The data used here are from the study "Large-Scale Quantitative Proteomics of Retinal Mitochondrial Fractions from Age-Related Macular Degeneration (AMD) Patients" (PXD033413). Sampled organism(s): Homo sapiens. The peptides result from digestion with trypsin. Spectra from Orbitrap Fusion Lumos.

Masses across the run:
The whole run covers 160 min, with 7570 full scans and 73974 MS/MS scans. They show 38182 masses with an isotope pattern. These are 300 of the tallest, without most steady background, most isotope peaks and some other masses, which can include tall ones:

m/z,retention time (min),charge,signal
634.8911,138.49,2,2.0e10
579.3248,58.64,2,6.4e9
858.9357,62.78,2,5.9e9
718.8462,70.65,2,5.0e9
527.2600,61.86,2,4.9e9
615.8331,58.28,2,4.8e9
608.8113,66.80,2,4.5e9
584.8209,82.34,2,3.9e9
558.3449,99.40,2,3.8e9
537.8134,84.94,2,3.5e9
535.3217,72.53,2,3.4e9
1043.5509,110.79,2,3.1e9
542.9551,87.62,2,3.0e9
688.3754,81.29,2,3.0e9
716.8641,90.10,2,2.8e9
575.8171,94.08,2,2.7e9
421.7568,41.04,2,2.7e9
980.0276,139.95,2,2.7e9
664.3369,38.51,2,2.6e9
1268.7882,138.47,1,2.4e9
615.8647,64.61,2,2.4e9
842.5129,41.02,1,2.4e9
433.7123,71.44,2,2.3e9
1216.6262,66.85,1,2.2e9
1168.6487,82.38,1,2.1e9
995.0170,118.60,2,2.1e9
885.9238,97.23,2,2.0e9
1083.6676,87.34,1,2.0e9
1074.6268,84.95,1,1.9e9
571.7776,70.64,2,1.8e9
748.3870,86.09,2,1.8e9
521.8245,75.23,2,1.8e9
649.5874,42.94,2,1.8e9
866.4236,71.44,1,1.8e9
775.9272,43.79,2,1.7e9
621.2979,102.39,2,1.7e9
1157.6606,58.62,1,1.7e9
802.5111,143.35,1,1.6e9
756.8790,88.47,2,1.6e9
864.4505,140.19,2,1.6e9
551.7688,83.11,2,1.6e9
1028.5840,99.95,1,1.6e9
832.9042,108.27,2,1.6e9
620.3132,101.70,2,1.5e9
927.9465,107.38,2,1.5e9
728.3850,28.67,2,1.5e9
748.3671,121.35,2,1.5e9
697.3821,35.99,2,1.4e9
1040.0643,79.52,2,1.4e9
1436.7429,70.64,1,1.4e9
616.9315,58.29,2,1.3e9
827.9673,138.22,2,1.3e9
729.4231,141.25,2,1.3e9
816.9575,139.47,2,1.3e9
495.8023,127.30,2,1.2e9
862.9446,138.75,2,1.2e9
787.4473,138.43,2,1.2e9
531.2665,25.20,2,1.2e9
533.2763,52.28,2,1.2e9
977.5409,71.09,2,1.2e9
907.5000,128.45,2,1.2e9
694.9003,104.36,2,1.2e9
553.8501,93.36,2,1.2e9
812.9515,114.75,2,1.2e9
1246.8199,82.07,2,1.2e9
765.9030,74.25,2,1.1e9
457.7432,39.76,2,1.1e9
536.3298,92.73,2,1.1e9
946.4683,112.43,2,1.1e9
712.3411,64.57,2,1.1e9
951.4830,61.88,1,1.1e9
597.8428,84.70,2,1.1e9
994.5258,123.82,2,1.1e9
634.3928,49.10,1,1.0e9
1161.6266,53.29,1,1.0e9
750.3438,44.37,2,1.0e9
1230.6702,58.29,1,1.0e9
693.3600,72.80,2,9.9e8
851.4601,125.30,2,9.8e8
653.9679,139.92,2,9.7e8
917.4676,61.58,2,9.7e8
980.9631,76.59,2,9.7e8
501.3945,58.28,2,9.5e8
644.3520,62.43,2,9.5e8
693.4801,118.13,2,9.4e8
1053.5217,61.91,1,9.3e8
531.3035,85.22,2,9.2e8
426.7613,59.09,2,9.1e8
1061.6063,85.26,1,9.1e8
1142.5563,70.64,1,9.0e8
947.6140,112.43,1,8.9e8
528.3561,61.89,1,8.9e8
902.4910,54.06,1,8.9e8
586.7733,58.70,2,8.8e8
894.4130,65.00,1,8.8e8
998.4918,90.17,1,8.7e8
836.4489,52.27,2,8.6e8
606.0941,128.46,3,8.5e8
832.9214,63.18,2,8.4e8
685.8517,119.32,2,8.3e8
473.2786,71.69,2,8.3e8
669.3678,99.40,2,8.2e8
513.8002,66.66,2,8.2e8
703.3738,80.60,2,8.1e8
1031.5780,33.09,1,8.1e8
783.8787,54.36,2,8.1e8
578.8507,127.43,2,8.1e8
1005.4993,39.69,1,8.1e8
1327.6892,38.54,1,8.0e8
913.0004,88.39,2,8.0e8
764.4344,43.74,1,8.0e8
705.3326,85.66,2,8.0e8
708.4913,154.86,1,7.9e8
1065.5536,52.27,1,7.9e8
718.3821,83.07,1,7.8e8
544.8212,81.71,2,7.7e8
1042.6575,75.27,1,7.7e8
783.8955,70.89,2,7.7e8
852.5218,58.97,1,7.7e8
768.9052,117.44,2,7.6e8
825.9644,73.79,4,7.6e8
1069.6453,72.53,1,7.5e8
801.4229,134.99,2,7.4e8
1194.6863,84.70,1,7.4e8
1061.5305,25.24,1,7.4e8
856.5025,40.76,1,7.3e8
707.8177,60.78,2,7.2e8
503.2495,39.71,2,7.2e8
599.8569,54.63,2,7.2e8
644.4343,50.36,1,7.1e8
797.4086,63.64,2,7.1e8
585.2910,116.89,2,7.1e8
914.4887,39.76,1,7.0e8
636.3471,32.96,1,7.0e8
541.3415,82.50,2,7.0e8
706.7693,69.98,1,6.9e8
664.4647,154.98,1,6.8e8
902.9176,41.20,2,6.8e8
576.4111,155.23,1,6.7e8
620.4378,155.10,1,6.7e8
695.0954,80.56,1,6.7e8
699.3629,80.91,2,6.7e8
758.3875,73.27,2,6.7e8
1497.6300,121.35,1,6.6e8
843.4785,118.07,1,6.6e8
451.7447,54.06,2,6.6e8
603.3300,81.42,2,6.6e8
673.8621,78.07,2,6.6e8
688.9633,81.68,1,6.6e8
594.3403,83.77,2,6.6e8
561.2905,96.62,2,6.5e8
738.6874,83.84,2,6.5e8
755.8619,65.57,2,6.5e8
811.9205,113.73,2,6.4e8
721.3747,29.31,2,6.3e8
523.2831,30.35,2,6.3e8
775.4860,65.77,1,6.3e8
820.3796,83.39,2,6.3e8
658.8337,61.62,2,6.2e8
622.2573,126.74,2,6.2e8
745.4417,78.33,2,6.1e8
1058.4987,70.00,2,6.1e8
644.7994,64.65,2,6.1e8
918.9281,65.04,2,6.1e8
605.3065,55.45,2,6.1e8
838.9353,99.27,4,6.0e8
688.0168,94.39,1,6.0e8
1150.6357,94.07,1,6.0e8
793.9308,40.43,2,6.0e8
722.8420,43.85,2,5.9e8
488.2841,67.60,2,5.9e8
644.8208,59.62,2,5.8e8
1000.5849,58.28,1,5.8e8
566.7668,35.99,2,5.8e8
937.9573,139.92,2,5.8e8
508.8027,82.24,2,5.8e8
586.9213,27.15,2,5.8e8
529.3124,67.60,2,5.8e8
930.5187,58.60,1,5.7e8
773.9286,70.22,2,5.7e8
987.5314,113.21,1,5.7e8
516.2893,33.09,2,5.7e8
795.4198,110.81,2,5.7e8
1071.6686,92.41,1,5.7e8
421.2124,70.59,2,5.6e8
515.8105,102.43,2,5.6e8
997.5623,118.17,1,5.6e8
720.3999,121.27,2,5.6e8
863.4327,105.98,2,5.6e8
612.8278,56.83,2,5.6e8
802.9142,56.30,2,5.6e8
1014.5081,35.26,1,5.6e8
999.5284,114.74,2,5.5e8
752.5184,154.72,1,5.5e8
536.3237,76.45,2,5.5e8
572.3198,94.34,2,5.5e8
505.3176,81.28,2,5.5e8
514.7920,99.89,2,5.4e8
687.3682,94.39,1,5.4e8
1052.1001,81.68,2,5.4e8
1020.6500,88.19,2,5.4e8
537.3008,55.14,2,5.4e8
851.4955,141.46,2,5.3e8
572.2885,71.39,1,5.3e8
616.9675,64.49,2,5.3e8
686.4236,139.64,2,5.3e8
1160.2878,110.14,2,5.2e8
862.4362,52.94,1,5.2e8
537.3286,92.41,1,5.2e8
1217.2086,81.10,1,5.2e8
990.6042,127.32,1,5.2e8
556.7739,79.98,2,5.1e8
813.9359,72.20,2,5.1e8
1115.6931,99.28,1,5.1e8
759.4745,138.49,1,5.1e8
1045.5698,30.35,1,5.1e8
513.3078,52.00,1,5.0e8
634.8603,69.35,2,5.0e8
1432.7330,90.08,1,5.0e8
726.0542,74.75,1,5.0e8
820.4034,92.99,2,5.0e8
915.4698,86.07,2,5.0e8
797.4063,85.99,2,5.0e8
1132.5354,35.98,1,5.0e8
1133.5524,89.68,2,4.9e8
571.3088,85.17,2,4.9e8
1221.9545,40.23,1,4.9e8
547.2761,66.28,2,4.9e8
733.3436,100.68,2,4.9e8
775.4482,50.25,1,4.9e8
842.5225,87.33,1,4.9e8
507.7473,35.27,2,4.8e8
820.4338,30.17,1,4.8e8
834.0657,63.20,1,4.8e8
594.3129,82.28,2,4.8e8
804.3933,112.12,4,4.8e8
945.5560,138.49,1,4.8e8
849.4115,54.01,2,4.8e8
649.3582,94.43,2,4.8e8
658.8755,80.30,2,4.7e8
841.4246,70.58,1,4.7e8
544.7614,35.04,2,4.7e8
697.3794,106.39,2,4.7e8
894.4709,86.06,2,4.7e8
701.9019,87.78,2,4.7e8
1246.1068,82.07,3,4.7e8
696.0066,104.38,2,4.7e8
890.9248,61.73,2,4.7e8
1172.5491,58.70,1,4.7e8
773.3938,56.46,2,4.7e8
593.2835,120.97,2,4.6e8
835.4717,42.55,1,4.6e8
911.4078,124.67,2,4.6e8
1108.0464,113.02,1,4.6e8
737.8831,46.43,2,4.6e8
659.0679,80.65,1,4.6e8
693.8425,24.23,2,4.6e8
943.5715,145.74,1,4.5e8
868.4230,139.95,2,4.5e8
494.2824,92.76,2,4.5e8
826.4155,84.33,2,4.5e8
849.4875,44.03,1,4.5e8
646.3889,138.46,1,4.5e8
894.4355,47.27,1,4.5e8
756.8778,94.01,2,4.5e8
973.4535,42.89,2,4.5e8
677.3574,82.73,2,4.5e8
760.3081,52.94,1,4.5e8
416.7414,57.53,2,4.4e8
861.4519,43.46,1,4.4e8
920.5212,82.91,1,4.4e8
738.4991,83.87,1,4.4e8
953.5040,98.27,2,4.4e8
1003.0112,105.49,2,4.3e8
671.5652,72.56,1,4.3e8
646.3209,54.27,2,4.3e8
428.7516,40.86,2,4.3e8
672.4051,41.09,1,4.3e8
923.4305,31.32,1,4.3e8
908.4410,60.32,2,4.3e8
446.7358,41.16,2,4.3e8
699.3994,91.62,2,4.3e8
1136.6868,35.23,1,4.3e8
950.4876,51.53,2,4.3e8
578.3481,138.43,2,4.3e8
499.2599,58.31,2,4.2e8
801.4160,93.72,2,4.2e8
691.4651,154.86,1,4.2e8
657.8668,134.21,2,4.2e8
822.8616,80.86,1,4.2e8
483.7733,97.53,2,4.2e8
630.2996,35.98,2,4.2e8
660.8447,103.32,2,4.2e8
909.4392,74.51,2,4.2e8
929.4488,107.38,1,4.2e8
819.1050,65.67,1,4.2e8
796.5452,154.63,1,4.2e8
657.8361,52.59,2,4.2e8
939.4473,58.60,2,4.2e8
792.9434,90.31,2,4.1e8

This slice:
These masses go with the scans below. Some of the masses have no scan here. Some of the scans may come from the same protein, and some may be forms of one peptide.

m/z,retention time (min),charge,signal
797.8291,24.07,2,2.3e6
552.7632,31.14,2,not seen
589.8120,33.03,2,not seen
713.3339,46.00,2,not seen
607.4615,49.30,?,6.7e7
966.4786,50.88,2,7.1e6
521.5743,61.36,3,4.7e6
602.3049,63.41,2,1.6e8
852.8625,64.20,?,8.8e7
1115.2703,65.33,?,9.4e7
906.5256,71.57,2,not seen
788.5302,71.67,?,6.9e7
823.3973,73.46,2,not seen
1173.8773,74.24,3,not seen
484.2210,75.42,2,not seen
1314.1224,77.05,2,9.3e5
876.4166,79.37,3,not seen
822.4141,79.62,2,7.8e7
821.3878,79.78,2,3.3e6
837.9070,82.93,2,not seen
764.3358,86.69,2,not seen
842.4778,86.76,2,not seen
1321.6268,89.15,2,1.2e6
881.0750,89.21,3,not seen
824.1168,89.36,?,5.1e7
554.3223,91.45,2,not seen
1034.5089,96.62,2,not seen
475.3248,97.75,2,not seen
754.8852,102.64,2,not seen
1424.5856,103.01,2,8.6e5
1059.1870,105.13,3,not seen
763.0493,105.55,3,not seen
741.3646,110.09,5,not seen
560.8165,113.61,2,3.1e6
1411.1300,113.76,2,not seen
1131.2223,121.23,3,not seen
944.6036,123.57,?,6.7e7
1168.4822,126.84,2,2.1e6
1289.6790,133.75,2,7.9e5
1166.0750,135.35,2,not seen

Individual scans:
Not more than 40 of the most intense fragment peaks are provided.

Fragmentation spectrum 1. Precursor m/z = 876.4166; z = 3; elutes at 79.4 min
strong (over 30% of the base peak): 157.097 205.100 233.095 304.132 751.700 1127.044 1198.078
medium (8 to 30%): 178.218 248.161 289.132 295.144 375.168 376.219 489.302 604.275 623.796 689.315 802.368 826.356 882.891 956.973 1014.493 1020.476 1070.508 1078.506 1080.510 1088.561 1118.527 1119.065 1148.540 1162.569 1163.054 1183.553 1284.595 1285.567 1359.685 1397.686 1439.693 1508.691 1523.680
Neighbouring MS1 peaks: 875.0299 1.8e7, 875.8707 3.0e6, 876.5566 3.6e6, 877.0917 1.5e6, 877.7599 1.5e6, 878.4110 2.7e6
Matched peaks: {"205.100": "a2", "233.095": "b2", "248.161": "y2", "304.132": "b3", "375.168": "b4", "376.219": "y3", "489.302": "y4", "956.973": "y17^2", "1014.493": "y18^2", "1078.506": "y19^2", "1118.527": "y20-NH3^2", "1127.044": "y20^2", "1162.569": "y21^2", "1198.078": "y22^2"}
Peptide: TMAAPQDSLRPGEED(-h2o)EGMQLLQTK (less likely); else TMAAPQDS(-h2o)LRPGEEDEGMQLLQTK (less likely); else TMAAPQDSLRPGEE(-h2o)DEGMQLLQTK (less likely); else TMAAPQDSLRPGE(-h2o)EDEGMQLLQTK (less likely)
The site of the modification is ambiguous.
Source protein: Receptor for retinol uptake STRA6 (STRA6, Q9BX79), if the peptide is right

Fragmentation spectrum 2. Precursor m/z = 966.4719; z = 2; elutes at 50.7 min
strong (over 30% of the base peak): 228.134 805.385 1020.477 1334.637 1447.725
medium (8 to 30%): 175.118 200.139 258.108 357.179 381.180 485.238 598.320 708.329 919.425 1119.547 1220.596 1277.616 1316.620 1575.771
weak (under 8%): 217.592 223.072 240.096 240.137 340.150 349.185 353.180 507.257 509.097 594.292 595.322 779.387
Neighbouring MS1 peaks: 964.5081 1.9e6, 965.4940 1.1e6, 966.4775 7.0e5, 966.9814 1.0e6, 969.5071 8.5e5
Matched peaks: {"175.118": "y1", "200.139": "a2", "228.134": "b2", "258.108": "internal EQ", "340.150": "b3-NH3", "349.185": "y3", "357.179": "b3", "485.238": "b4", "507.257": "y5", "594.292": "y6", "598.320": "b5", "708.329": "y8", "779.387": "y17-H2O^2", "805.385": "y9", "919.425": "y10", "1020.477": "y11", "1119.547": "y12", "1220.596": "y13", "1277.616": "y14", "1316.620": "y15-H2O", "1334.637": "y15", "1447.725": "y16", "1575.771": "y17"}
Peptide: NLEQLGGTVTNPGGSGTSSR (almost certain)
Source protein: Syntaxin-binding protein 2 (STXBP2, Q15833)

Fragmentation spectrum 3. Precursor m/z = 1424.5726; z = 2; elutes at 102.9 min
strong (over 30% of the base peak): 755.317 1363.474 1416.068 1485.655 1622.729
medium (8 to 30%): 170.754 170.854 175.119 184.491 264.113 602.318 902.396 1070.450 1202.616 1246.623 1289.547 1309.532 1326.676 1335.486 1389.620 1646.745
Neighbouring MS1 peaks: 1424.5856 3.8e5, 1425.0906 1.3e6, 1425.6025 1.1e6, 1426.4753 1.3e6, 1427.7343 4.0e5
Matched peaks: {"175.119": "y1", "755.317": "y6", "902.396": "y7", "1070.450": "y17^2", "1289.547": "y10", "1309.532": "y21^2", "1363.474": "b11", "1416.068": "parent-NH3^2", "1485.655": "y12", "1622.729": "y13"}
Peptide: MVC(cam)C(cam)SAWSEDHPVC(cam)NLFTC(cam)GFDR (highly likely)
Source protein: WD repeat-containing protein 37 (WDR37, Q9Y2I8)

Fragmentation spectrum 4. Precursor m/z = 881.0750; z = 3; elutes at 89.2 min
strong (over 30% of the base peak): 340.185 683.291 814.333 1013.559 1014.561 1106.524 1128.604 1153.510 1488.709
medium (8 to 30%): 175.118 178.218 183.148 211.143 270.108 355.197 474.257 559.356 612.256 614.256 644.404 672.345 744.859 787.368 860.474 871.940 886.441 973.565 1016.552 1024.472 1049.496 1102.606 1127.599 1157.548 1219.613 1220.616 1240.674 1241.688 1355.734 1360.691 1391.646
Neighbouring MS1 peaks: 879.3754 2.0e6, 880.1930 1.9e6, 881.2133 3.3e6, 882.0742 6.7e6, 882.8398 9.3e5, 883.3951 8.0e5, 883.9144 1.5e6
Matched peaks: {"183.148": "internal PI-CO", "211.143": "internal PI", "270.108": "internal PGD", "340.185": "internal PIE", "612.256": "b5", "672.345": "y5", "683.291": "b6", "744.859": "y13^2", "787.368": "y6", "814.333": "b7", "886.441": "y7", "1024.472": "b9", "1049.496": "y8", "1106.524": "y9", "1153.510": "b10", "1219.613": "y10", "1220.616": "y10 13C", "1391.646": "y12", "1488.709": "y13"}
Peptide: HC(cam)QSVAMPIEPGDIGYVDTTHWK (almost certain)
Source protein: Bombesin receptor-activated protein C6orf89 (C6orf89, Q6UWU4)

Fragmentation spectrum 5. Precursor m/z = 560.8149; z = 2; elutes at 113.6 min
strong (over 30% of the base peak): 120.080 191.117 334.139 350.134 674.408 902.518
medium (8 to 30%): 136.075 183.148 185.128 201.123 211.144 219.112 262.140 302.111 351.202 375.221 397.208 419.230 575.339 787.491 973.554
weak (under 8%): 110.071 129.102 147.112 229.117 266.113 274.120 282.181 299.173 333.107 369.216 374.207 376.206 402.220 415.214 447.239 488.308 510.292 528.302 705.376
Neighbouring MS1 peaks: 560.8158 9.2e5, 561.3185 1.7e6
Matched peaks: {"120.080": "imm(F)", "129.102": "y1-H2O", "147.112": "y1", "191.117": "a2", "201.123": "internal SI", "219.112": "b2", "229.117": "internal DI", "262.140": "y2", "334.139": "b3", "375.221": "y3", "488.308": "y4", "575.339": "y5", "674.408": "y6", "787.491": "y7", "902.518": "y8", "973.554": "y9"}
Peptide: FADIVSILDK (almost certain)
Source protein: Ephrin type-A receptor 2 (EPHA2, P29317)

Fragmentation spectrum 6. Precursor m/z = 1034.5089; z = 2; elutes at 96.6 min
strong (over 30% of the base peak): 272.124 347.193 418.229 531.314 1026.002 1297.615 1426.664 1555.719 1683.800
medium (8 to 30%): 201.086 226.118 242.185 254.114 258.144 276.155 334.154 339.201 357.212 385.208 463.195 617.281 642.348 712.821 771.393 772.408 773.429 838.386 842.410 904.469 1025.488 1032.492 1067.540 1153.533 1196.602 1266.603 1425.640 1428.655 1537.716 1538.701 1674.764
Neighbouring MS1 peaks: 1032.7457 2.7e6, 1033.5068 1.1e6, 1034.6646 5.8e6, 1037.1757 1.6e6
Matched peaks: {"201.086": "b2", "242.185": "internal IK", "254.114": "b3-H2O", "258.144": "y2-H2O", "272.124": "b3", "276.155": "y2", "347.193": "y3", "357.212": "a4", "385.208": "b4", "418.229": "y4", "531.314": "y5", "642.348": "b6", "712.821": "b12^2", "771.393": "b7", "773.429": "y7", "842.410": "y14^2", "904.469": "y8", "1025.488": "parent-H2O^2", "1026.002": "parent-NH3^2", "1067.540": "y9", "1196.602": "y10", "1297.615": "y11", "1426.664": "y12", "1537.716": "b13", "1538.701": "y13-NH3", "1555.719": "y13", "1683.800": "y14"}
Peptide: EAAIKEETEYMELLAAEK (almost certain)
Source protein: Transmembrane and coiled-coil domain-containing protein 3 (TMCO3, Q6UWJ1)

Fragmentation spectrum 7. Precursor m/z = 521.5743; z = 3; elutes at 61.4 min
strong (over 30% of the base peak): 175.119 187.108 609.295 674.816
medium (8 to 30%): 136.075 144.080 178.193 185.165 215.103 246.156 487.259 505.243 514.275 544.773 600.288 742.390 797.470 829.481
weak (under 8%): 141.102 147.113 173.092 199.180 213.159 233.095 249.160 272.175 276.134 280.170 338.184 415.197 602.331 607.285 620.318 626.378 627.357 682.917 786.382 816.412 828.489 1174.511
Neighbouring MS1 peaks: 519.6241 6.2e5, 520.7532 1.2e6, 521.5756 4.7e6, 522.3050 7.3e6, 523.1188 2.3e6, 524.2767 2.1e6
Matched peaks: {"175.119": "y1", "187.108": "a2", "215.103": "b2", "280.170": "y4^2", "487.259": "y8^2", "544.773": "y9^2", "600.288": "y10-H2O^2", "609.295": "y10^2", "674.816": "y11^2", "786.382": "y6-NH3"}
Peptide: DVMEDAVEDRLDR (almost certain)
Source protein: Syntaxin-binding protein 2 (STXBP2, Q15833)

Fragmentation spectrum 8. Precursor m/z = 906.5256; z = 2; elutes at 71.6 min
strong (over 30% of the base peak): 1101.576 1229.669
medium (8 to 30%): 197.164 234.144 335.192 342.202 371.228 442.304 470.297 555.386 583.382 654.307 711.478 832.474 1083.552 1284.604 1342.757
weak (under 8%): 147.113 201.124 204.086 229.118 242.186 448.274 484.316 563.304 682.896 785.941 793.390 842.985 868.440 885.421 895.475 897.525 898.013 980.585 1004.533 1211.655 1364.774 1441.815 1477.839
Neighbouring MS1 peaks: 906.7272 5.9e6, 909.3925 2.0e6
Matched peaks: {"147.113": "y1", "201.124": "internal EV-CO", "229.118": "internal EV", "234.144": "y2", "242.186": "b2", "335.192": "y3", "342.202": "internal IEV", "371.228": "b3", "442.304": "a4", "448.274": "y4", "470.297": "b4", "555.386": "a5", "563.304": "y5", "583.382": "b5", "682.896": "b13^2", "711.478": "b6", "785.941": "y15^2", "832.474": "y8", "897.525": "parent-H2O^2", "898.013": "parent-NH3^2", "980.585": "b9", "1004.533": "y10", "1083.552": "y11-H2O", "1101.576": "y11", "1211.655": "y12-H2O", "1229.669": "y12", "1342.757": "y13", "1364.774": "b13", "1441.815": "y14", "1477.839": "b14"}
Peptide: KIEVIKPGDLGVDLTSK (almost certain)
Source protein: Electron transfer flavoprotein subunit beta (ETFB, P38117)

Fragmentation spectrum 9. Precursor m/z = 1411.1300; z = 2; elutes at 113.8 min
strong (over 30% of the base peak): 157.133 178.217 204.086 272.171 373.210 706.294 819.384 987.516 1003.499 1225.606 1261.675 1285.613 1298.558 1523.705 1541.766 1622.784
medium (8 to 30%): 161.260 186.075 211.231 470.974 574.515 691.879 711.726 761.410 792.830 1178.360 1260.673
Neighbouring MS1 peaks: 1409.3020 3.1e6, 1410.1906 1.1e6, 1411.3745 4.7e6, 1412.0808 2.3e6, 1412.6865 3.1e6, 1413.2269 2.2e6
Matched peaks: {"1298.558": "b11", "1523.705": "y13", "1622.784": "y14"}
Peptide: MHC(cam)AVDGEWLVPIGQC(cam)LC(cam)QAGYEK (about even)
Source protein: Ephrin type-A receptor 2 (EPHA2, P29317), if the peptide is right

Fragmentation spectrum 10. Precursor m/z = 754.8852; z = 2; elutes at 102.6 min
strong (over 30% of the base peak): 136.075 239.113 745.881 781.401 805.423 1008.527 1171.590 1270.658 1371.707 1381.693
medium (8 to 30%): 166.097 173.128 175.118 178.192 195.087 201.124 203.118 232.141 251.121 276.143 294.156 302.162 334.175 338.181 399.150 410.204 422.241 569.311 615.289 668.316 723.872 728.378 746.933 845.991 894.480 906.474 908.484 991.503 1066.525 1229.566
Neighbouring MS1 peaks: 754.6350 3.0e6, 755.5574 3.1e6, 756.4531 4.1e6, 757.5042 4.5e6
Matched peaks: {"136.075": "imm(Y)", "173.128": "internal TV-CO", "175.118": "y1", "201.124": "internal TV", "239.113": "b2", "338.181": "b3", "615.289": "b5", "668.316": "y5", "745.881": "parent-H2O^2", "781.401": "y6", "894.480": "y7", "991.503": "y8-NH3", "1008.527": "y8", "1171.590": "y9", "1270.658": "y10", "1371.707": "y11"}
Peptide: HTVYNIITNFMR (almost certain)
Source protein: MMS19 nucleotide excision repair protein homolog (MMS19, Q96T76)

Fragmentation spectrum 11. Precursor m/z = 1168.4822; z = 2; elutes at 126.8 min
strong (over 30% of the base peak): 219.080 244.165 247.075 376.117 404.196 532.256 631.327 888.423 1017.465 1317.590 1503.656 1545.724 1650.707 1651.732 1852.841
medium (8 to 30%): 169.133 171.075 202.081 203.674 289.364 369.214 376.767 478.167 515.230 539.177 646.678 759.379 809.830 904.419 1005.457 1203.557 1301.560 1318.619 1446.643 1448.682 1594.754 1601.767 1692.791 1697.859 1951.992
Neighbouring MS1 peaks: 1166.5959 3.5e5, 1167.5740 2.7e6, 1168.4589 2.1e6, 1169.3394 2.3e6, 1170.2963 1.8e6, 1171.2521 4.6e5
Matched peaks: {"219.080": "a2", "244.165": "y2", "247.075": "b2", "376.117": "b3", "404.196": "y3", "515.230": "y4-NH3", "532.256": "y4", "539.177": "b4", "631.327": "y5", "759.379": "y6", "888.423": "y7", "1017.465": "y8", "1203.557": "y9", "1317.590": "y10", "1446.643": "y11", "1503.656": "y12", "1650.707": "y13"}
Peptide: DMEYFFGENWEEQVQC(cam)PK (almost certain)
Source protein: Heme oxygenase 2 (HMOX2, P30519)

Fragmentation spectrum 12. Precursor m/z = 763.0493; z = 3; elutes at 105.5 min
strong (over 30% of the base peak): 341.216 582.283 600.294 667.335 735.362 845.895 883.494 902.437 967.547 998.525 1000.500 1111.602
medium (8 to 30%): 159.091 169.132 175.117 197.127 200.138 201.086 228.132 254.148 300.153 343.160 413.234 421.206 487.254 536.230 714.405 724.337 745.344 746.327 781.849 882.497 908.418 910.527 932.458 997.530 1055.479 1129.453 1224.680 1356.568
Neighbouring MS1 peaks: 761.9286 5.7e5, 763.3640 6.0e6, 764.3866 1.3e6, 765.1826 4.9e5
Matched peaks: {"159.091": "imm(W)", "175.117": "y1", "300.153": "internal AVE", "487.254": "y8^2", "600.294": "b10^2", "667.335": "y17^3", "724.337": "y12^2", "781.849": "y13^2", "845.895": "y14^2", "902.437": "y15^2", "1000.500": "y17^2"}
Peptide: WTPVIKDVMEDAVEDRLDR (highly likely)
Source protein: Syntaxin-binding protein 2 (STXBP2, Q15833)

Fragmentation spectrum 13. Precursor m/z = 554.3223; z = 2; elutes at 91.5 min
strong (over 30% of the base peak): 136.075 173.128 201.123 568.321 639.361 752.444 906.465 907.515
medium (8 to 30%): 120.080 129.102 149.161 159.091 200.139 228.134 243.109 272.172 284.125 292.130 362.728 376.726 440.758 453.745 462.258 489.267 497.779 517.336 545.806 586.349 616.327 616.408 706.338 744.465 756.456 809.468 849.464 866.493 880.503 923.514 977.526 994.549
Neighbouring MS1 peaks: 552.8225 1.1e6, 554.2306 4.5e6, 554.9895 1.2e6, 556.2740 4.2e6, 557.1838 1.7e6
Matched peaks: {"129.102": "y1-H2O", "136.075": "imm(Y)", "173.128": "a2", "201.123": "b2", "517.336": "y5", "545.806": "parent-NH3^2", "616.408": "y6", "744.465": "y7", "907.515": "y8"}
Peptide: SLYQVLASVK (highly likely)
Source protein: FHF complex subunit HOOK-interacting protein 1A (FHIP1A, Q05DH4)

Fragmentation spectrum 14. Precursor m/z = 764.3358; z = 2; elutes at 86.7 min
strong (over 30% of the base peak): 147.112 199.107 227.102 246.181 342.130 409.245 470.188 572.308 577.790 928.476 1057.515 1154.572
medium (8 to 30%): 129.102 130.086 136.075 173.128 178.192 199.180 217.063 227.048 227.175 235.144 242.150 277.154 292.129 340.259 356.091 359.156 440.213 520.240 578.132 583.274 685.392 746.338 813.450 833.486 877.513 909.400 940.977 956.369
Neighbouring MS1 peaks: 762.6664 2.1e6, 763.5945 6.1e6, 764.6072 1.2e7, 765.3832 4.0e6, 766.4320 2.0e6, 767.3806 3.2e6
Matched peaks: {"129.102": "y1-H2O", "130.086": "y1-NH3", "136.075": "imm(Y)", "147.112": "y1", "199.107": "internal EP-CO", "217.063": "a2", "227.048": "b2-H2O", "227.102": "internal EP", "242.150": "internal QL", "246.181": "y2", "277.154": "internal LY", "342.130": "internal PED", "356.091": "b3-H2O", "409.245": "y3", "470.188": "internal PEDQ", "520.240": "internal DQLY", "572.308": "y4", "577.790": "y9^2", "583.274": "internal PEDQL", "685.392": "y5", "746.338": "internal PEDQLY", "813.450": "y6", "928.476": "y7", "956.369": "b8", "1057.515": "y8", "1154.572": "y9"}
Peptide: C(pyrocam)TEPEDQLYYVK (more likely than not)
Source protein: Probable serine carboxypeptidase CPVL (CPVL, Q9H3G5), if the peptide is right

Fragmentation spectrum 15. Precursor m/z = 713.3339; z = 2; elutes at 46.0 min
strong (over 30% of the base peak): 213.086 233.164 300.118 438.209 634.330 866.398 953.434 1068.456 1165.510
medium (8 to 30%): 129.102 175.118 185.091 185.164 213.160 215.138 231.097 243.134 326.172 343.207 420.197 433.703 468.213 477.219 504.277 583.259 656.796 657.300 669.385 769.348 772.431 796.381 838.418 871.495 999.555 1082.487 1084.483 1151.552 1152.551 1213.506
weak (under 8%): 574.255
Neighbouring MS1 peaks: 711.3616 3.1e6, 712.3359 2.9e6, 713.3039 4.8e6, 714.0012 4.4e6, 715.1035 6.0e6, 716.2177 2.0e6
Matched peaks: {"129.102": "y1-H2O", "213.086": "b2-H2O", "231.097": "b2", "326.172": "b3-H2O", "420.197": "y4-H2O", "438.209": "y4", "634.330": "y6", "838.418": "y8", "1082.487": "y10"}
Peptide: ETLEDGFPVHD(-h2o)GK (more likely than not)
Source protein: Heme oxygenase 2 (HMOX2, P30519), if the peptide is right

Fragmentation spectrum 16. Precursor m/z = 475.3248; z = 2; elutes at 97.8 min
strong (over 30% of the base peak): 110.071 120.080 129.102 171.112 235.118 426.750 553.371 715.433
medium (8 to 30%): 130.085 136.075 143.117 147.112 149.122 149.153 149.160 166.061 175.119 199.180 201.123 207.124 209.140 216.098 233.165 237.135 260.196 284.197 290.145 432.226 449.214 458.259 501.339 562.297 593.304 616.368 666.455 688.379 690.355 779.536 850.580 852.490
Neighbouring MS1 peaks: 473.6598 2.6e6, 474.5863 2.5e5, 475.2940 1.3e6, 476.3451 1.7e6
Matched peaks: {"129.102": "y1-H2O", "130.085": "y1-NH3", "143.117": "a2", "147.112": "y1", "171.112": "b2", "260.196": "y2", "284.197": "b3", "553.371": "y5", "666.455": "y6", "779.536": "y7", "850.580": "y8"}
Peptide: VALLPPVLK (almost certain)
Source protein: F-actin-uncapping protein LRRC16A (CARMIL1, Q5VZK9)

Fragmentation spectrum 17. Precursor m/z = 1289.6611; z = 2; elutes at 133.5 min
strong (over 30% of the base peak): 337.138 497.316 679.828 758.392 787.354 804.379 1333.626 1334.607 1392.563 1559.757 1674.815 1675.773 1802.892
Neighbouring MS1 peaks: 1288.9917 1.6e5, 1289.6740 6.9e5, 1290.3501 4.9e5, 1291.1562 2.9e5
Matched peaks: {"758.392": "b7-H2O", "787.354": "y7-NH3", "804.379": "y7", "1333.626": "y12", "1559.757": "y14", "1674.815": "y15", "1802.892": "y16"}
Peptide: LVYADTIKDLLANC(cam)AIQGDLESR (about even)
Source protein: Acyl-coenzyme A thioesterase 11 (ACOT11, Q8WXI4), if the peptide is right

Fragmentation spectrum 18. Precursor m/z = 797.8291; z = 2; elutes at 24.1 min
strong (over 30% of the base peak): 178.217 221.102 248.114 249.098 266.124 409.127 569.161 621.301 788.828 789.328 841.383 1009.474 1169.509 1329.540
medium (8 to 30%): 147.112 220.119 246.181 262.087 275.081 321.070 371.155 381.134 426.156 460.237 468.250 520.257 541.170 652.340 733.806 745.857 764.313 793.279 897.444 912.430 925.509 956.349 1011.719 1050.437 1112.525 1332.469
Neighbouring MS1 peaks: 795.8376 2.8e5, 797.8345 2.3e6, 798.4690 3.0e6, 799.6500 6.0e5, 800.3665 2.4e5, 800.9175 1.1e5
Matched peaks: {"147.112": "y1", "246.181": "y2", "248.114": "b2-H2O", "249.098": "b2-NH3", "262.087": "internal TC(cam)", "266.124": "b2", "275.081": "internal C(cam)N", "321.070": "internal C(cam)C(cam)", "409.127": "b3-NH3", "426.156": "b3", "520.257": "y4", "569.161": "b4-NH3", "621.301": "y5", "733.806": "y12^2", "788.828": "parent-H2O^2", "789.328": "parent-NH3^2", "793.279": "b7-H2O", "841.383": "y7", "912.430": "y8", "956.349": "b8-H2O", "1009.474": "y9", "1169.509": "y10", "1329.540": "y11", "1332.469": "b11-NH3"}
Peptide: QHC(cam)C(cam)PAGYTC(cam)NVK (almost certain)
Source protein: Progranulin (GRN, P28799)

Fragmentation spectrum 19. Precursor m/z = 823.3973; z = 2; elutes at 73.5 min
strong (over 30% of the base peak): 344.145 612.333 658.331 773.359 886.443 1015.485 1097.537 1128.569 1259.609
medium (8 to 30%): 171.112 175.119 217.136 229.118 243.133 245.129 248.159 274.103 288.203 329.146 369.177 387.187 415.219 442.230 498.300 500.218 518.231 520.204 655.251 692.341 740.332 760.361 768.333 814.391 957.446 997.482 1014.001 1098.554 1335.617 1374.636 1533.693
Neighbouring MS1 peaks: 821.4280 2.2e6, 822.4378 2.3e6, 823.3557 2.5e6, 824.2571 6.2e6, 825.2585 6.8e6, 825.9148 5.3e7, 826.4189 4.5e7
Matched peaks: {"171.112": "b2", "217.136": "internal ML-CO", "229.118": "internal LD", "243.133": "internal LE", "245.129": "internal ML", "248.159": "y2", "274.103": "internal GTD", "369.177": "b4-H2O", "387.187": "b4", "498.300": "y4", "500.218": "b5-H2O", "518.231": "b5", "658.331": "y5", "773.359": "y6", "814.391": "parent-H2O^2", "886.443": "y7", "997.482": "y8-H2O", "1015.485": "y8", "1128.569": "y9", "1259.609": "y10", "1374.636": "y11"}
Peptide: IGTDMLELDC(cam)HITK (almost certain)
Source protein: Lysophospholipase D GDPD1 (GDPD1, Q8N9F7)

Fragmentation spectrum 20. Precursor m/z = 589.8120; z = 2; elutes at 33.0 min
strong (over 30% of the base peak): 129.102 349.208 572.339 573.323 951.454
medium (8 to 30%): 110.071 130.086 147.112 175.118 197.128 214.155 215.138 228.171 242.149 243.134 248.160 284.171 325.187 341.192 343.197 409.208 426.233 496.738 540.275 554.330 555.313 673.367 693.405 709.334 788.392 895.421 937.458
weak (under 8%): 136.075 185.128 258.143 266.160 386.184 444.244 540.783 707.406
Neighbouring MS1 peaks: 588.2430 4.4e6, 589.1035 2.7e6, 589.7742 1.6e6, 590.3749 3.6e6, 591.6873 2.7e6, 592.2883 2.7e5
Matched peaks: {"110.071": "imm(H)", "129.102": "y1-H2O", "130.086": "y1-NH3", "136.075": "imm(Y)", "147.112": "y1", "228.171": "b2", "266.160": "y2-H2O", "284.171": "y2", "386.184": "y6-NH3^2", "540.275": "y8^2", "673.367": "y5", "788.392": "y6", "951.454": "y7"}
Peptide: VKYDEFIHK (almost certain)
Source protein: Calmodulin-like protein 4 (CALML4, Q96GE6)

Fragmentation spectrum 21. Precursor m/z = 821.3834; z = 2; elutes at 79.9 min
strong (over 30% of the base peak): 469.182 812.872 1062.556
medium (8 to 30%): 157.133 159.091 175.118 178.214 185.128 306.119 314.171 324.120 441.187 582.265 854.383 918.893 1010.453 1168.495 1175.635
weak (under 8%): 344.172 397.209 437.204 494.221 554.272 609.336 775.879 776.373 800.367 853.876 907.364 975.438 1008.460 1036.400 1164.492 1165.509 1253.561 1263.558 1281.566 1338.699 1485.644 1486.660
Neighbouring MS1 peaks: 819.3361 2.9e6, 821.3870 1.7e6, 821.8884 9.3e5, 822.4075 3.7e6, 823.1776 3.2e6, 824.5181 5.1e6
Matched peaks: {"159.091": "imm(W)", "175.118": "y1", "344.172": "y2-NH3", "812.872": "parent-NH3^2", "1008.460": "b9", "1168.495": "b10", "1263.558": "b11-H2O", "1281.566": "b11", "1485.644": "y12", "1486.660": "y12 13C"}
Peptide: RGETLC(cam)SGFC(cam)LWR (highly likely)
Source protein: Acyl-coenzyme A thioesterase 11 (ACOT11, Q8WXI4)

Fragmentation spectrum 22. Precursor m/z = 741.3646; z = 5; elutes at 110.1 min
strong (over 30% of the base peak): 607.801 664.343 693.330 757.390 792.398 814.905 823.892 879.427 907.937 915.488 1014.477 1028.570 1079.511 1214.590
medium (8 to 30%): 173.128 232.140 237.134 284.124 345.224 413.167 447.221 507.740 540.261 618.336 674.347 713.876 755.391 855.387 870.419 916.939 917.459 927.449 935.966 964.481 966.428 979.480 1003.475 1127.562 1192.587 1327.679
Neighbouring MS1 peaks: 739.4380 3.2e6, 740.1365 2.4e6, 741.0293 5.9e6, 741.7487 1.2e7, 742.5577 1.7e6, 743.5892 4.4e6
Matched peaks: {"232.140": "y2", "237.134": "b2", "345.224": "y3", "447.221": "b9^2", "507.740": "y9^2", "540.261": "b11^2", "607.801": "y11^2", "618.336": "y5", "664.343": "y12^2", "693.330": "b7", "713.876": "y13^2", "755.391": "y6", "757.390": "y14^2", "792.398": "b8", "814.905": "y15^2", "823.892": "b17^2", "870.419": "y7", "879.427": "y16^2", "907.937": "b19-H2O^2", "916.939": "b19^2", "927.449": "y8", "935.966": "y17^2", "964.481": "b10", "979.480": "y18^2", "1014.477": "y9", "1079.511": "b11", "1127.562": "y10", "1214.590": "y11", "1327.679": "y12"}
Peptide: HVGDLGNVTADKD(-h2o)GVADVSIEDSVISLSGDHC(cam)IIGR (about even); else HVGDLGNVTADKDGVAD(-h2o)VSIEDSVISLSGDHC(cam)IIGR (about even)
The site of the modification is ambiguous.
Source protein: Superoxide dismutase [Cu-Zn] (SOD1, P00441), if the peptide is right

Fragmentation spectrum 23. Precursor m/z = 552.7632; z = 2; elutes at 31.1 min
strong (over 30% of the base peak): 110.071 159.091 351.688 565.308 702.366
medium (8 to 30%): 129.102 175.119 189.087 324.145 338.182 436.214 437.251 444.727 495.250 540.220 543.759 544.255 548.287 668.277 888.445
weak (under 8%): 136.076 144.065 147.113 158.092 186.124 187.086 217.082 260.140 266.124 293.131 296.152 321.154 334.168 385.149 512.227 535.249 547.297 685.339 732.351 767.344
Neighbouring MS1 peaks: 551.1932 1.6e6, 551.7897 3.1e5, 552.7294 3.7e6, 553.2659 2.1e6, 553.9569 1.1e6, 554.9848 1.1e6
Matched peaks: {"110.071": "imm(H)", "136.076": "imm(Y)", "158.092": "y1-NH3", "159.091": "imm(W)", "175.119": "y1", "189.087": "a2", "217.082": "b2", "266.124": "internal HQ", "296.152": "internal WH-CO", "321.154": "y2-NH3", "324.145": "internal WH", "338.182": "y2", "351.688": "y5^2", "385.149": "b3-H2O", "436.214": "y6-NH3^2", "437.251": "y3", "444.727": "y6^2", "495.250": "y7^2", "512.227": "a4", "540.220": "b4", "543.759": "parent-H2O^2", "544.255": "parent-NH3^2", "547.297": "y4-H2O", "548.287": "y4-NH3", "565.308": "y4", "668.277": "b5", "685.339": "y5-NH3", "702.366": "y5", "767.344": "b6", "888.445": "y6"}
Peptide: DTWHQVYR (almost certain)
Source protein: Dynamin-like GTPase OPA1, mitochondrial (OPA1, O60313)

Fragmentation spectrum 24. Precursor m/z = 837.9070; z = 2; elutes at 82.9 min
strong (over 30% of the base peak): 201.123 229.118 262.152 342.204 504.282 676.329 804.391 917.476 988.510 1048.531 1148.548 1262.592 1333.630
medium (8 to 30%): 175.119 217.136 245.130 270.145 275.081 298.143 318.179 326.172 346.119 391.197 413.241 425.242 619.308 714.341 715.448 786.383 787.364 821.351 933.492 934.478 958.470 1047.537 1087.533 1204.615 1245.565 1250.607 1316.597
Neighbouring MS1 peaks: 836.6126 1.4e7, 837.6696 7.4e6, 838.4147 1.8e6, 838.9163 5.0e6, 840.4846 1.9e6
Matched peaks: {"175.119": "y1", "201.123": "a2", "229.118": "b2", "245.130": "y2-NH3", "262.152": "y2", "275.081": "internal NC(cam)", "342.204": "b3", "346.119": "internal ANC(cam)", "391.197": "y3", "413.241": "b4", "504.282": "y4", "619.308": "y5", "676.329": "y6", "786.383": "y7-H2O", "787.364": "y7-NH3", "804.391": "y7", "917.476": "y8", "988.510": "y9", "1148.548": "y10", "1245.565": "y11-NH3", "1262.592": "y11", "1316.597": "y12-NH3", "1333.630": "y12"}
Peptide: DLLANC(cam)AIQGDLESR (almost certain)
Source protein: Acyl-coenzyme A thioesterase 11 (ACOT11, Q8WXI4)

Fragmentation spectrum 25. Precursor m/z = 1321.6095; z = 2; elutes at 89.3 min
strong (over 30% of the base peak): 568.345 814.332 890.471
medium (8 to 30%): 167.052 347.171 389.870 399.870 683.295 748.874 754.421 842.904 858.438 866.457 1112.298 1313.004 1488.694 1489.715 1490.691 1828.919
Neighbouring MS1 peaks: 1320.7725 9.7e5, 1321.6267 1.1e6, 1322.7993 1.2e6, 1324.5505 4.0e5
Matched peaks: {"683.295": "b6", "814.332": "b7", "1488.694": "y13"}
Peptide: HC(cam)QSVAMPIEPGDIGYVDTTHWK selected as M+1 (about even)
Source protein: Bombesin receptor-activated protein C6orf89 (C6orf89, Q6UWU4), if the peptide is right

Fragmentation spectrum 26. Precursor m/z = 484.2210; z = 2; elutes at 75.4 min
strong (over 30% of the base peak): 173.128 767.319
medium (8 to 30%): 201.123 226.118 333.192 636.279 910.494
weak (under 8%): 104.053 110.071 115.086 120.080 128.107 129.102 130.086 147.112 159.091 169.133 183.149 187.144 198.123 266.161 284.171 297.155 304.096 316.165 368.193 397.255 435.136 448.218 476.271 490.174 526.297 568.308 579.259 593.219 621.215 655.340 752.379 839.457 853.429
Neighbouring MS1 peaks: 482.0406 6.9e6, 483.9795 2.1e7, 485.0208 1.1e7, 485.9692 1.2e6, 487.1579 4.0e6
Matched peaks: {"104.053": "imm(M)", "129.102": "y1-H2O", "130.086": "y1-NH3", "147.112": "y1", "159.091": "imm(W)", "173.128": "a2", "201.123": "b2", "304.096": "internal GMD", "316.165": "y2-NH3", "333.192": "y2", "435.136": "internal MGMD", "448.218": "y3", "490.174": "internal GMDW", "579.259": "y4", "636.279": "y5", "767.319": "y6"}
Peptide: SLMGMDWK (almost certain)
Source protein: Probable serine carboxypeptidase CPVL (CPVL, Q9H3G5)
Further peaks fit a co-eluting peptide: SILPQAALEEIHK [z=3] - y2 284.171, y3 397.255, y4 526.297, y5 655.340, y7 839.457, y8 910.494

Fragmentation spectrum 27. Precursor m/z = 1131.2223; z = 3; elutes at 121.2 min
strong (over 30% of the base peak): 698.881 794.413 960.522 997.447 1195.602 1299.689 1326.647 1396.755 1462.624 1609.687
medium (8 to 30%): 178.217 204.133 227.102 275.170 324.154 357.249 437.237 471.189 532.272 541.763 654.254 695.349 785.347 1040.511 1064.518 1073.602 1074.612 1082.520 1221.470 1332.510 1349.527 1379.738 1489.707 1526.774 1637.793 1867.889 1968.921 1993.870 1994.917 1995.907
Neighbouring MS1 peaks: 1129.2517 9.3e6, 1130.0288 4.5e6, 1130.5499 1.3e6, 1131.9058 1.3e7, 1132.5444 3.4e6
Matched peaks: {"227.102": "internal EP", "324.154": "internal EPP", "357.249": "y3", "437.237": "internal PPEL", "541.763": "b10^2", "695.349": "b6", "698.881": "y13^2", "794.413": "b7", "960.522": "y9", "1064.518": "b10-H2O", "1073.602": "y10", "1074.612": "y10 13C", "1082.520": "b10", "1195.602": "b11", "1326.647": "b12", "1379.738": "y13-NH3", "1396.755": "y13", "1489.707": "b13", "1995.907": "b17"}
Peptide: (pyro)-QRQEGIVSNSIMYFTEEPPELPANSPHPLK (highly likely)
Source protein: H(+)/Cl(-) exchange transporter 4 (CLCN4, P51793)
Further peaks fit a co-eluting peptide: GVIPSSLFLQDDEDDDELAGK [z=2] - y2 204.133, y3 275.170, y11 1221.470, y12 1349.527, y14 1609.687, y18 1993.870

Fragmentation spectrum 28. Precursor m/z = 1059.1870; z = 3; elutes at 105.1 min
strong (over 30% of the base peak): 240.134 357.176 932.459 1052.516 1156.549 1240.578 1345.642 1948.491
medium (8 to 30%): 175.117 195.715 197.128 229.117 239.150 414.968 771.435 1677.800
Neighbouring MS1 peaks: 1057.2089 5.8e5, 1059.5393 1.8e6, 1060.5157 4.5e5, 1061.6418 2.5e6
Matched peaks: {"175.117": "y1", "229.117": "b2", "357.176": "b3", "932.459": "y9", "1156.549": "y11", "1240.578": "y23^2", "1345.642": "y25^2"}
Peptide: IDQKPLPTTDSTVTSTFWSHGLAEMAGQR selected as M+1 (highly likely)
Source protein: PH domain leucine-rich repeat-containing protein phosphatase 2 (PHLPP2, Q6ZVD8)

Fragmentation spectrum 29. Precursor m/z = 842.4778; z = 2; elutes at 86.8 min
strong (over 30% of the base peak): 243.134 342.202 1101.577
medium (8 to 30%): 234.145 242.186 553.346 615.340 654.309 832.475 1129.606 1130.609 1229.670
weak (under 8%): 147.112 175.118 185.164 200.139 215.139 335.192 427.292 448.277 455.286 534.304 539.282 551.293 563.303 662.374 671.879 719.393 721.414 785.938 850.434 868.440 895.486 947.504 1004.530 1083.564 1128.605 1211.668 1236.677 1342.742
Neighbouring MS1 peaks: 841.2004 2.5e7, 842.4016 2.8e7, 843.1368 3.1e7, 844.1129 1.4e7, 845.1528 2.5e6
Against scan 8, the neutral mass is about 128.10 Da lighter. Shared peaks include that scan's y3, y4, y5, y8, y10, y11, y12 and y15^2. Shifted by that mass: scan 8's b3 to 243.134 (b2 here), b4 to 342.202 (b3 here), b5 to 455.286 (b4 here), b13 to 1236.677 (b12 here).
Matched peaks: {"147.112": "y1", "215.139": "a2", "234.145": "y2", "242.186": "internal IK", "243.134": "b2", "335.192": "y3", "342.202": "b3", "427.292": "a4", "448.277": "y4", "455.286": "b4", "539.282": "internal PGDLGV", "551.293": "y11^2", "563.303": "y5", "615.340": "y12^2", "662.374": "y6", "671.879": "y13^2", "719.393": "y7", "721.414": "y14^2", "785.938": "y15^2", "832.475": "y8", "947.504": "y9", "1004.530": "y10", "1083.564": "y11-H2O", "1101.577": "y11", "1211.668": "y12-H2O", "1229.670": "y12", "1236.677": "b12"}
Peptide: IEVIKPGDLGVDLTSK (almost certain)
Source protein: Electron transfer flavoprotein subunit beta (ETFB, P38117)

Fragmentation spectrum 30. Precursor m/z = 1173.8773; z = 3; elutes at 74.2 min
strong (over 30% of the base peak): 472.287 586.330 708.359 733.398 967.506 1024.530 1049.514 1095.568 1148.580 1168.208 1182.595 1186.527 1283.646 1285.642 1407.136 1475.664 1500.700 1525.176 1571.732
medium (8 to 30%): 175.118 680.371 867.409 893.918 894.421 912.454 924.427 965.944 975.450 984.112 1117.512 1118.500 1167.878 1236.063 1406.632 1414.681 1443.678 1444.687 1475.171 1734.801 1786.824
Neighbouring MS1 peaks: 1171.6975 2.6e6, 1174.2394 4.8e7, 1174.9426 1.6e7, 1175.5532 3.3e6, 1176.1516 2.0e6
Matched peaks: {"175.118": "y1", "472.287": "y4", "586.330": "y5", "733.398": "y6", "867.409": "b16^2", "893.918": "y17^2", "894.421": "y17^2 13C", "912.454": "b9", "924.427": "b17^2", "965.944": "b18-H2O^2", "967.506": "y8", "1024.530": "y9", "1049.514": "b10", "1095.568": "y10", "1148.580": "b11", "1167.878": "parent-H2O^3", "1168.208": "parent-NH3^3", "1182.595": "y11", "1186.527": "y22^2", "1236.063": "y23^2", "1283.646": "y12", "1285.642": "b12", "1406.632": "y26^2", "1407.136": "y26^2 13C", "1414.681": "b13", "1443.678": "y13", "1444.687": "y13 13C", "1475.171": "y27^2", "1475.664": "y27^2 13C", "1500.700": "y14", "1571.732": "y15", "1786.824": "y17"}
Peptide: GLTEGLHGFHVHEFGDNTAGC(cam)TSAGPHFNPLSR (almost certain)
Source protein: Superoxide dismutase [Cu-Zn] (SOD1, P00441)

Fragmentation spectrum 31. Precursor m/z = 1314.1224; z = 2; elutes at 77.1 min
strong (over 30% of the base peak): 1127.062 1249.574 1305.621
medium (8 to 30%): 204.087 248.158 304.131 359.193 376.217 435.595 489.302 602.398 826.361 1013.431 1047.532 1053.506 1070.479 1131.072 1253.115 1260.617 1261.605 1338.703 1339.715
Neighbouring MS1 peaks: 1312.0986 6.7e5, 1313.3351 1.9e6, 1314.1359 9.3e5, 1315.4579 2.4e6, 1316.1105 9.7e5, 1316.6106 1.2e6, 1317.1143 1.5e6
Matched peaks: {"248.158": "y2", "304.131": "b3", "359.193": "y3-NH3", "376.217": "y3", "489.302": "y4", "1013.431": "b19^2", "1047.532": "y9", "1053.506": "b10", "1127.062": "y20^2", "1305.621": "parent-NH3^2"}
Peptide: TMAAPQD(-h2o)SLRPGEEDEGMQLLQTK (less likely); else TMAAPQDS(-h2o)LRPGEEDEGMQLLQTK (less likely)
The site of the modification is ambiguous.
Source protein: Receptor for retinol uptake STRA6 (STRA6, Q9BX79), if the peptide is right

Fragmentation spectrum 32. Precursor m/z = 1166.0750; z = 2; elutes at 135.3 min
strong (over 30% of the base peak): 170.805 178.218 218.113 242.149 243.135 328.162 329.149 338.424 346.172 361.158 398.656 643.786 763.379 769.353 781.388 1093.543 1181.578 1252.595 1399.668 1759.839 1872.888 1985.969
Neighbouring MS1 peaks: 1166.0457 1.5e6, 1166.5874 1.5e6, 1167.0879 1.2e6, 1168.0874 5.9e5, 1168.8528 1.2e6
Matched peaks: {"218.113": "y2", "242.149": "internal LQ", "243.135": "b2", "328.162": "y3-H2O", "329.149": "y3-NH3", "346.172": "y3", "763.379": "b7-H2O", "781.388": "b7", "1181.578": "b11", "1252.595": "b12", "1399.668": "b13", "1759.839": "b16", "1872.888": "b17", "1985.969": "b18"}
Peptide: IEVSQSHPAMTAFC(cam)SLLLQAQ (highly likely)
Source protein: Receptor for retinol uptake STRA6 (STRA6, Q9BX79)

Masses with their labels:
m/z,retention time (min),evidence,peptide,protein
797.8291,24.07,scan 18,QHC(cam)C(cam)PAGYTC(cam)NVK,GRN
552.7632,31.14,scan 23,DTWHQVYR,OPA1
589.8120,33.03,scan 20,VKYDEFIHK,CALML4
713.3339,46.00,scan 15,ETLEDGFPVHD(-h2o)GK (uncertain),"HMOX2, if the peptide is right"
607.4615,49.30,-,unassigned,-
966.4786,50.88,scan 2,NLEQLGGTVTNPGGSGTSSR,STXBP2
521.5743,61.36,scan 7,DVMEDAVEDRLDR,STXBP2
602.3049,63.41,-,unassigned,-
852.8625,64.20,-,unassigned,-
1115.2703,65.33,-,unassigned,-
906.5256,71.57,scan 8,KIEVIKPGDLGVDLTSK,ETFB
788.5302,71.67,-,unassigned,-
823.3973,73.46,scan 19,IGTDMLELDC(cam)HITK,GDPD1
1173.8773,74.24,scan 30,GLTEGLHGFHVHEFGDNTAGC(cam)TSAGPHFNPLSR,SOD1
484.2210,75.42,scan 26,SLMGMDWK,CPVL
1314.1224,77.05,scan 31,TMAAPQD(-h2o)SLRPGEEDEGMQLLQTK (only a guess),"STRA6, if the peptide is right"
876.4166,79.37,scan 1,TMAAPQDSLRPGEED(-h2o)EGMQLLQTK (only a guess),"STRA6, if the peptide is right"
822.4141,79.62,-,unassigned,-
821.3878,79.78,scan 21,RGETLC(cam)SGFC(cam)LWR,ACOT11
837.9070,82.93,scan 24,DLLANC(cam)AIQGDLESR,ACOT11
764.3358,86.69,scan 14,C(pyrocam)TEPEDQLYYVK (uncertain),"CPVL, if the peptide is right"
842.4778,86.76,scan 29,IEVIKPGDLGVDLTSK,ETFB
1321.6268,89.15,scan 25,HC(cam)QSVAMPIEPGDIGYVDTTHWK selected as M+1 (uncertain),"C6orf89, if the peptide is right"
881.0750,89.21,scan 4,HC(cam)QSVAMPIEPGDIGYVDTTHWK,C6orf89
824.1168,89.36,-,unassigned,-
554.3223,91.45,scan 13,SLYQVLASVK,FHIP1A
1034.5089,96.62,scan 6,EAAIKEETEYMELLAAEK,TMCO3
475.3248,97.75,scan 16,VALLPPVLK,CARMIL1
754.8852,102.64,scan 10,HTVYNIITNFMR,MMS19
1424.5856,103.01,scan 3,MVC(cam)C(cam)SAWSEDHPVC(cam)NLFTC(cam)GFDR,WDR37
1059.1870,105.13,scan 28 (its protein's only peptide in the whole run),IDQKPLPTTDSTVTSTFWSHGLAEMAGQR selected as M+1,PHLPP2 (rests on one peptide)
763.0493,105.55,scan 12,WTPVIKDVMEDAVEDRLDR,STXBP2
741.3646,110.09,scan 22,HVGDLGNVTADKD(-h2o)GVADVSIEDSVISLSGDHC(cam)IIGR (only a guess),"SOD1, if the peptide is right"
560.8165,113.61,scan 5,FADIVSILDK,EPHA2
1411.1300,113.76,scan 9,MHC(cam)AVDGEWLVPIGQC(cam)LC(cam)QAGYEK (uncertain),"EPHA2, if the peptide is right"
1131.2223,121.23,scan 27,(pyro)-QRQEGIVSNSIMYFTEEPPELPANSPHPLK,CLCN4
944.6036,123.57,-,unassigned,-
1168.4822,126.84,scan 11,DMEYFFGENWEEQVQC(cam)PK,HMOX2
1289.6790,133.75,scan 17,LVYADTIKDLLANC(cam)AIQGDLESR (uncertain),"ACOT11, if the peptide is right"
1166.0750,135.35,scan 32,IEVSQSHPAMTAFC(cam)SLLLQAQ,STRA6

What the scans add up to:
- Scans 2, 7 and 12: 3 peptides of Syntaxin-binding protein 2 (STXBP2, Q15833). These scans cover residues 440-459 and 475-493 of its 593 residues.
- Scans 8 and 29: 2 peptides of Electron transfer flavoprotein subunit beta (ETFB, P38117). These scans cover residues 205-221 of its 255 residues.
- Scans 21 and 24: 2 peptides of Acyl-coenzyme A thioesterase 11 (ACOT11, Q8WXI4). These scans cover residues 193-207 and 524-536 of its 607 residues. Scan 17 may belong here too.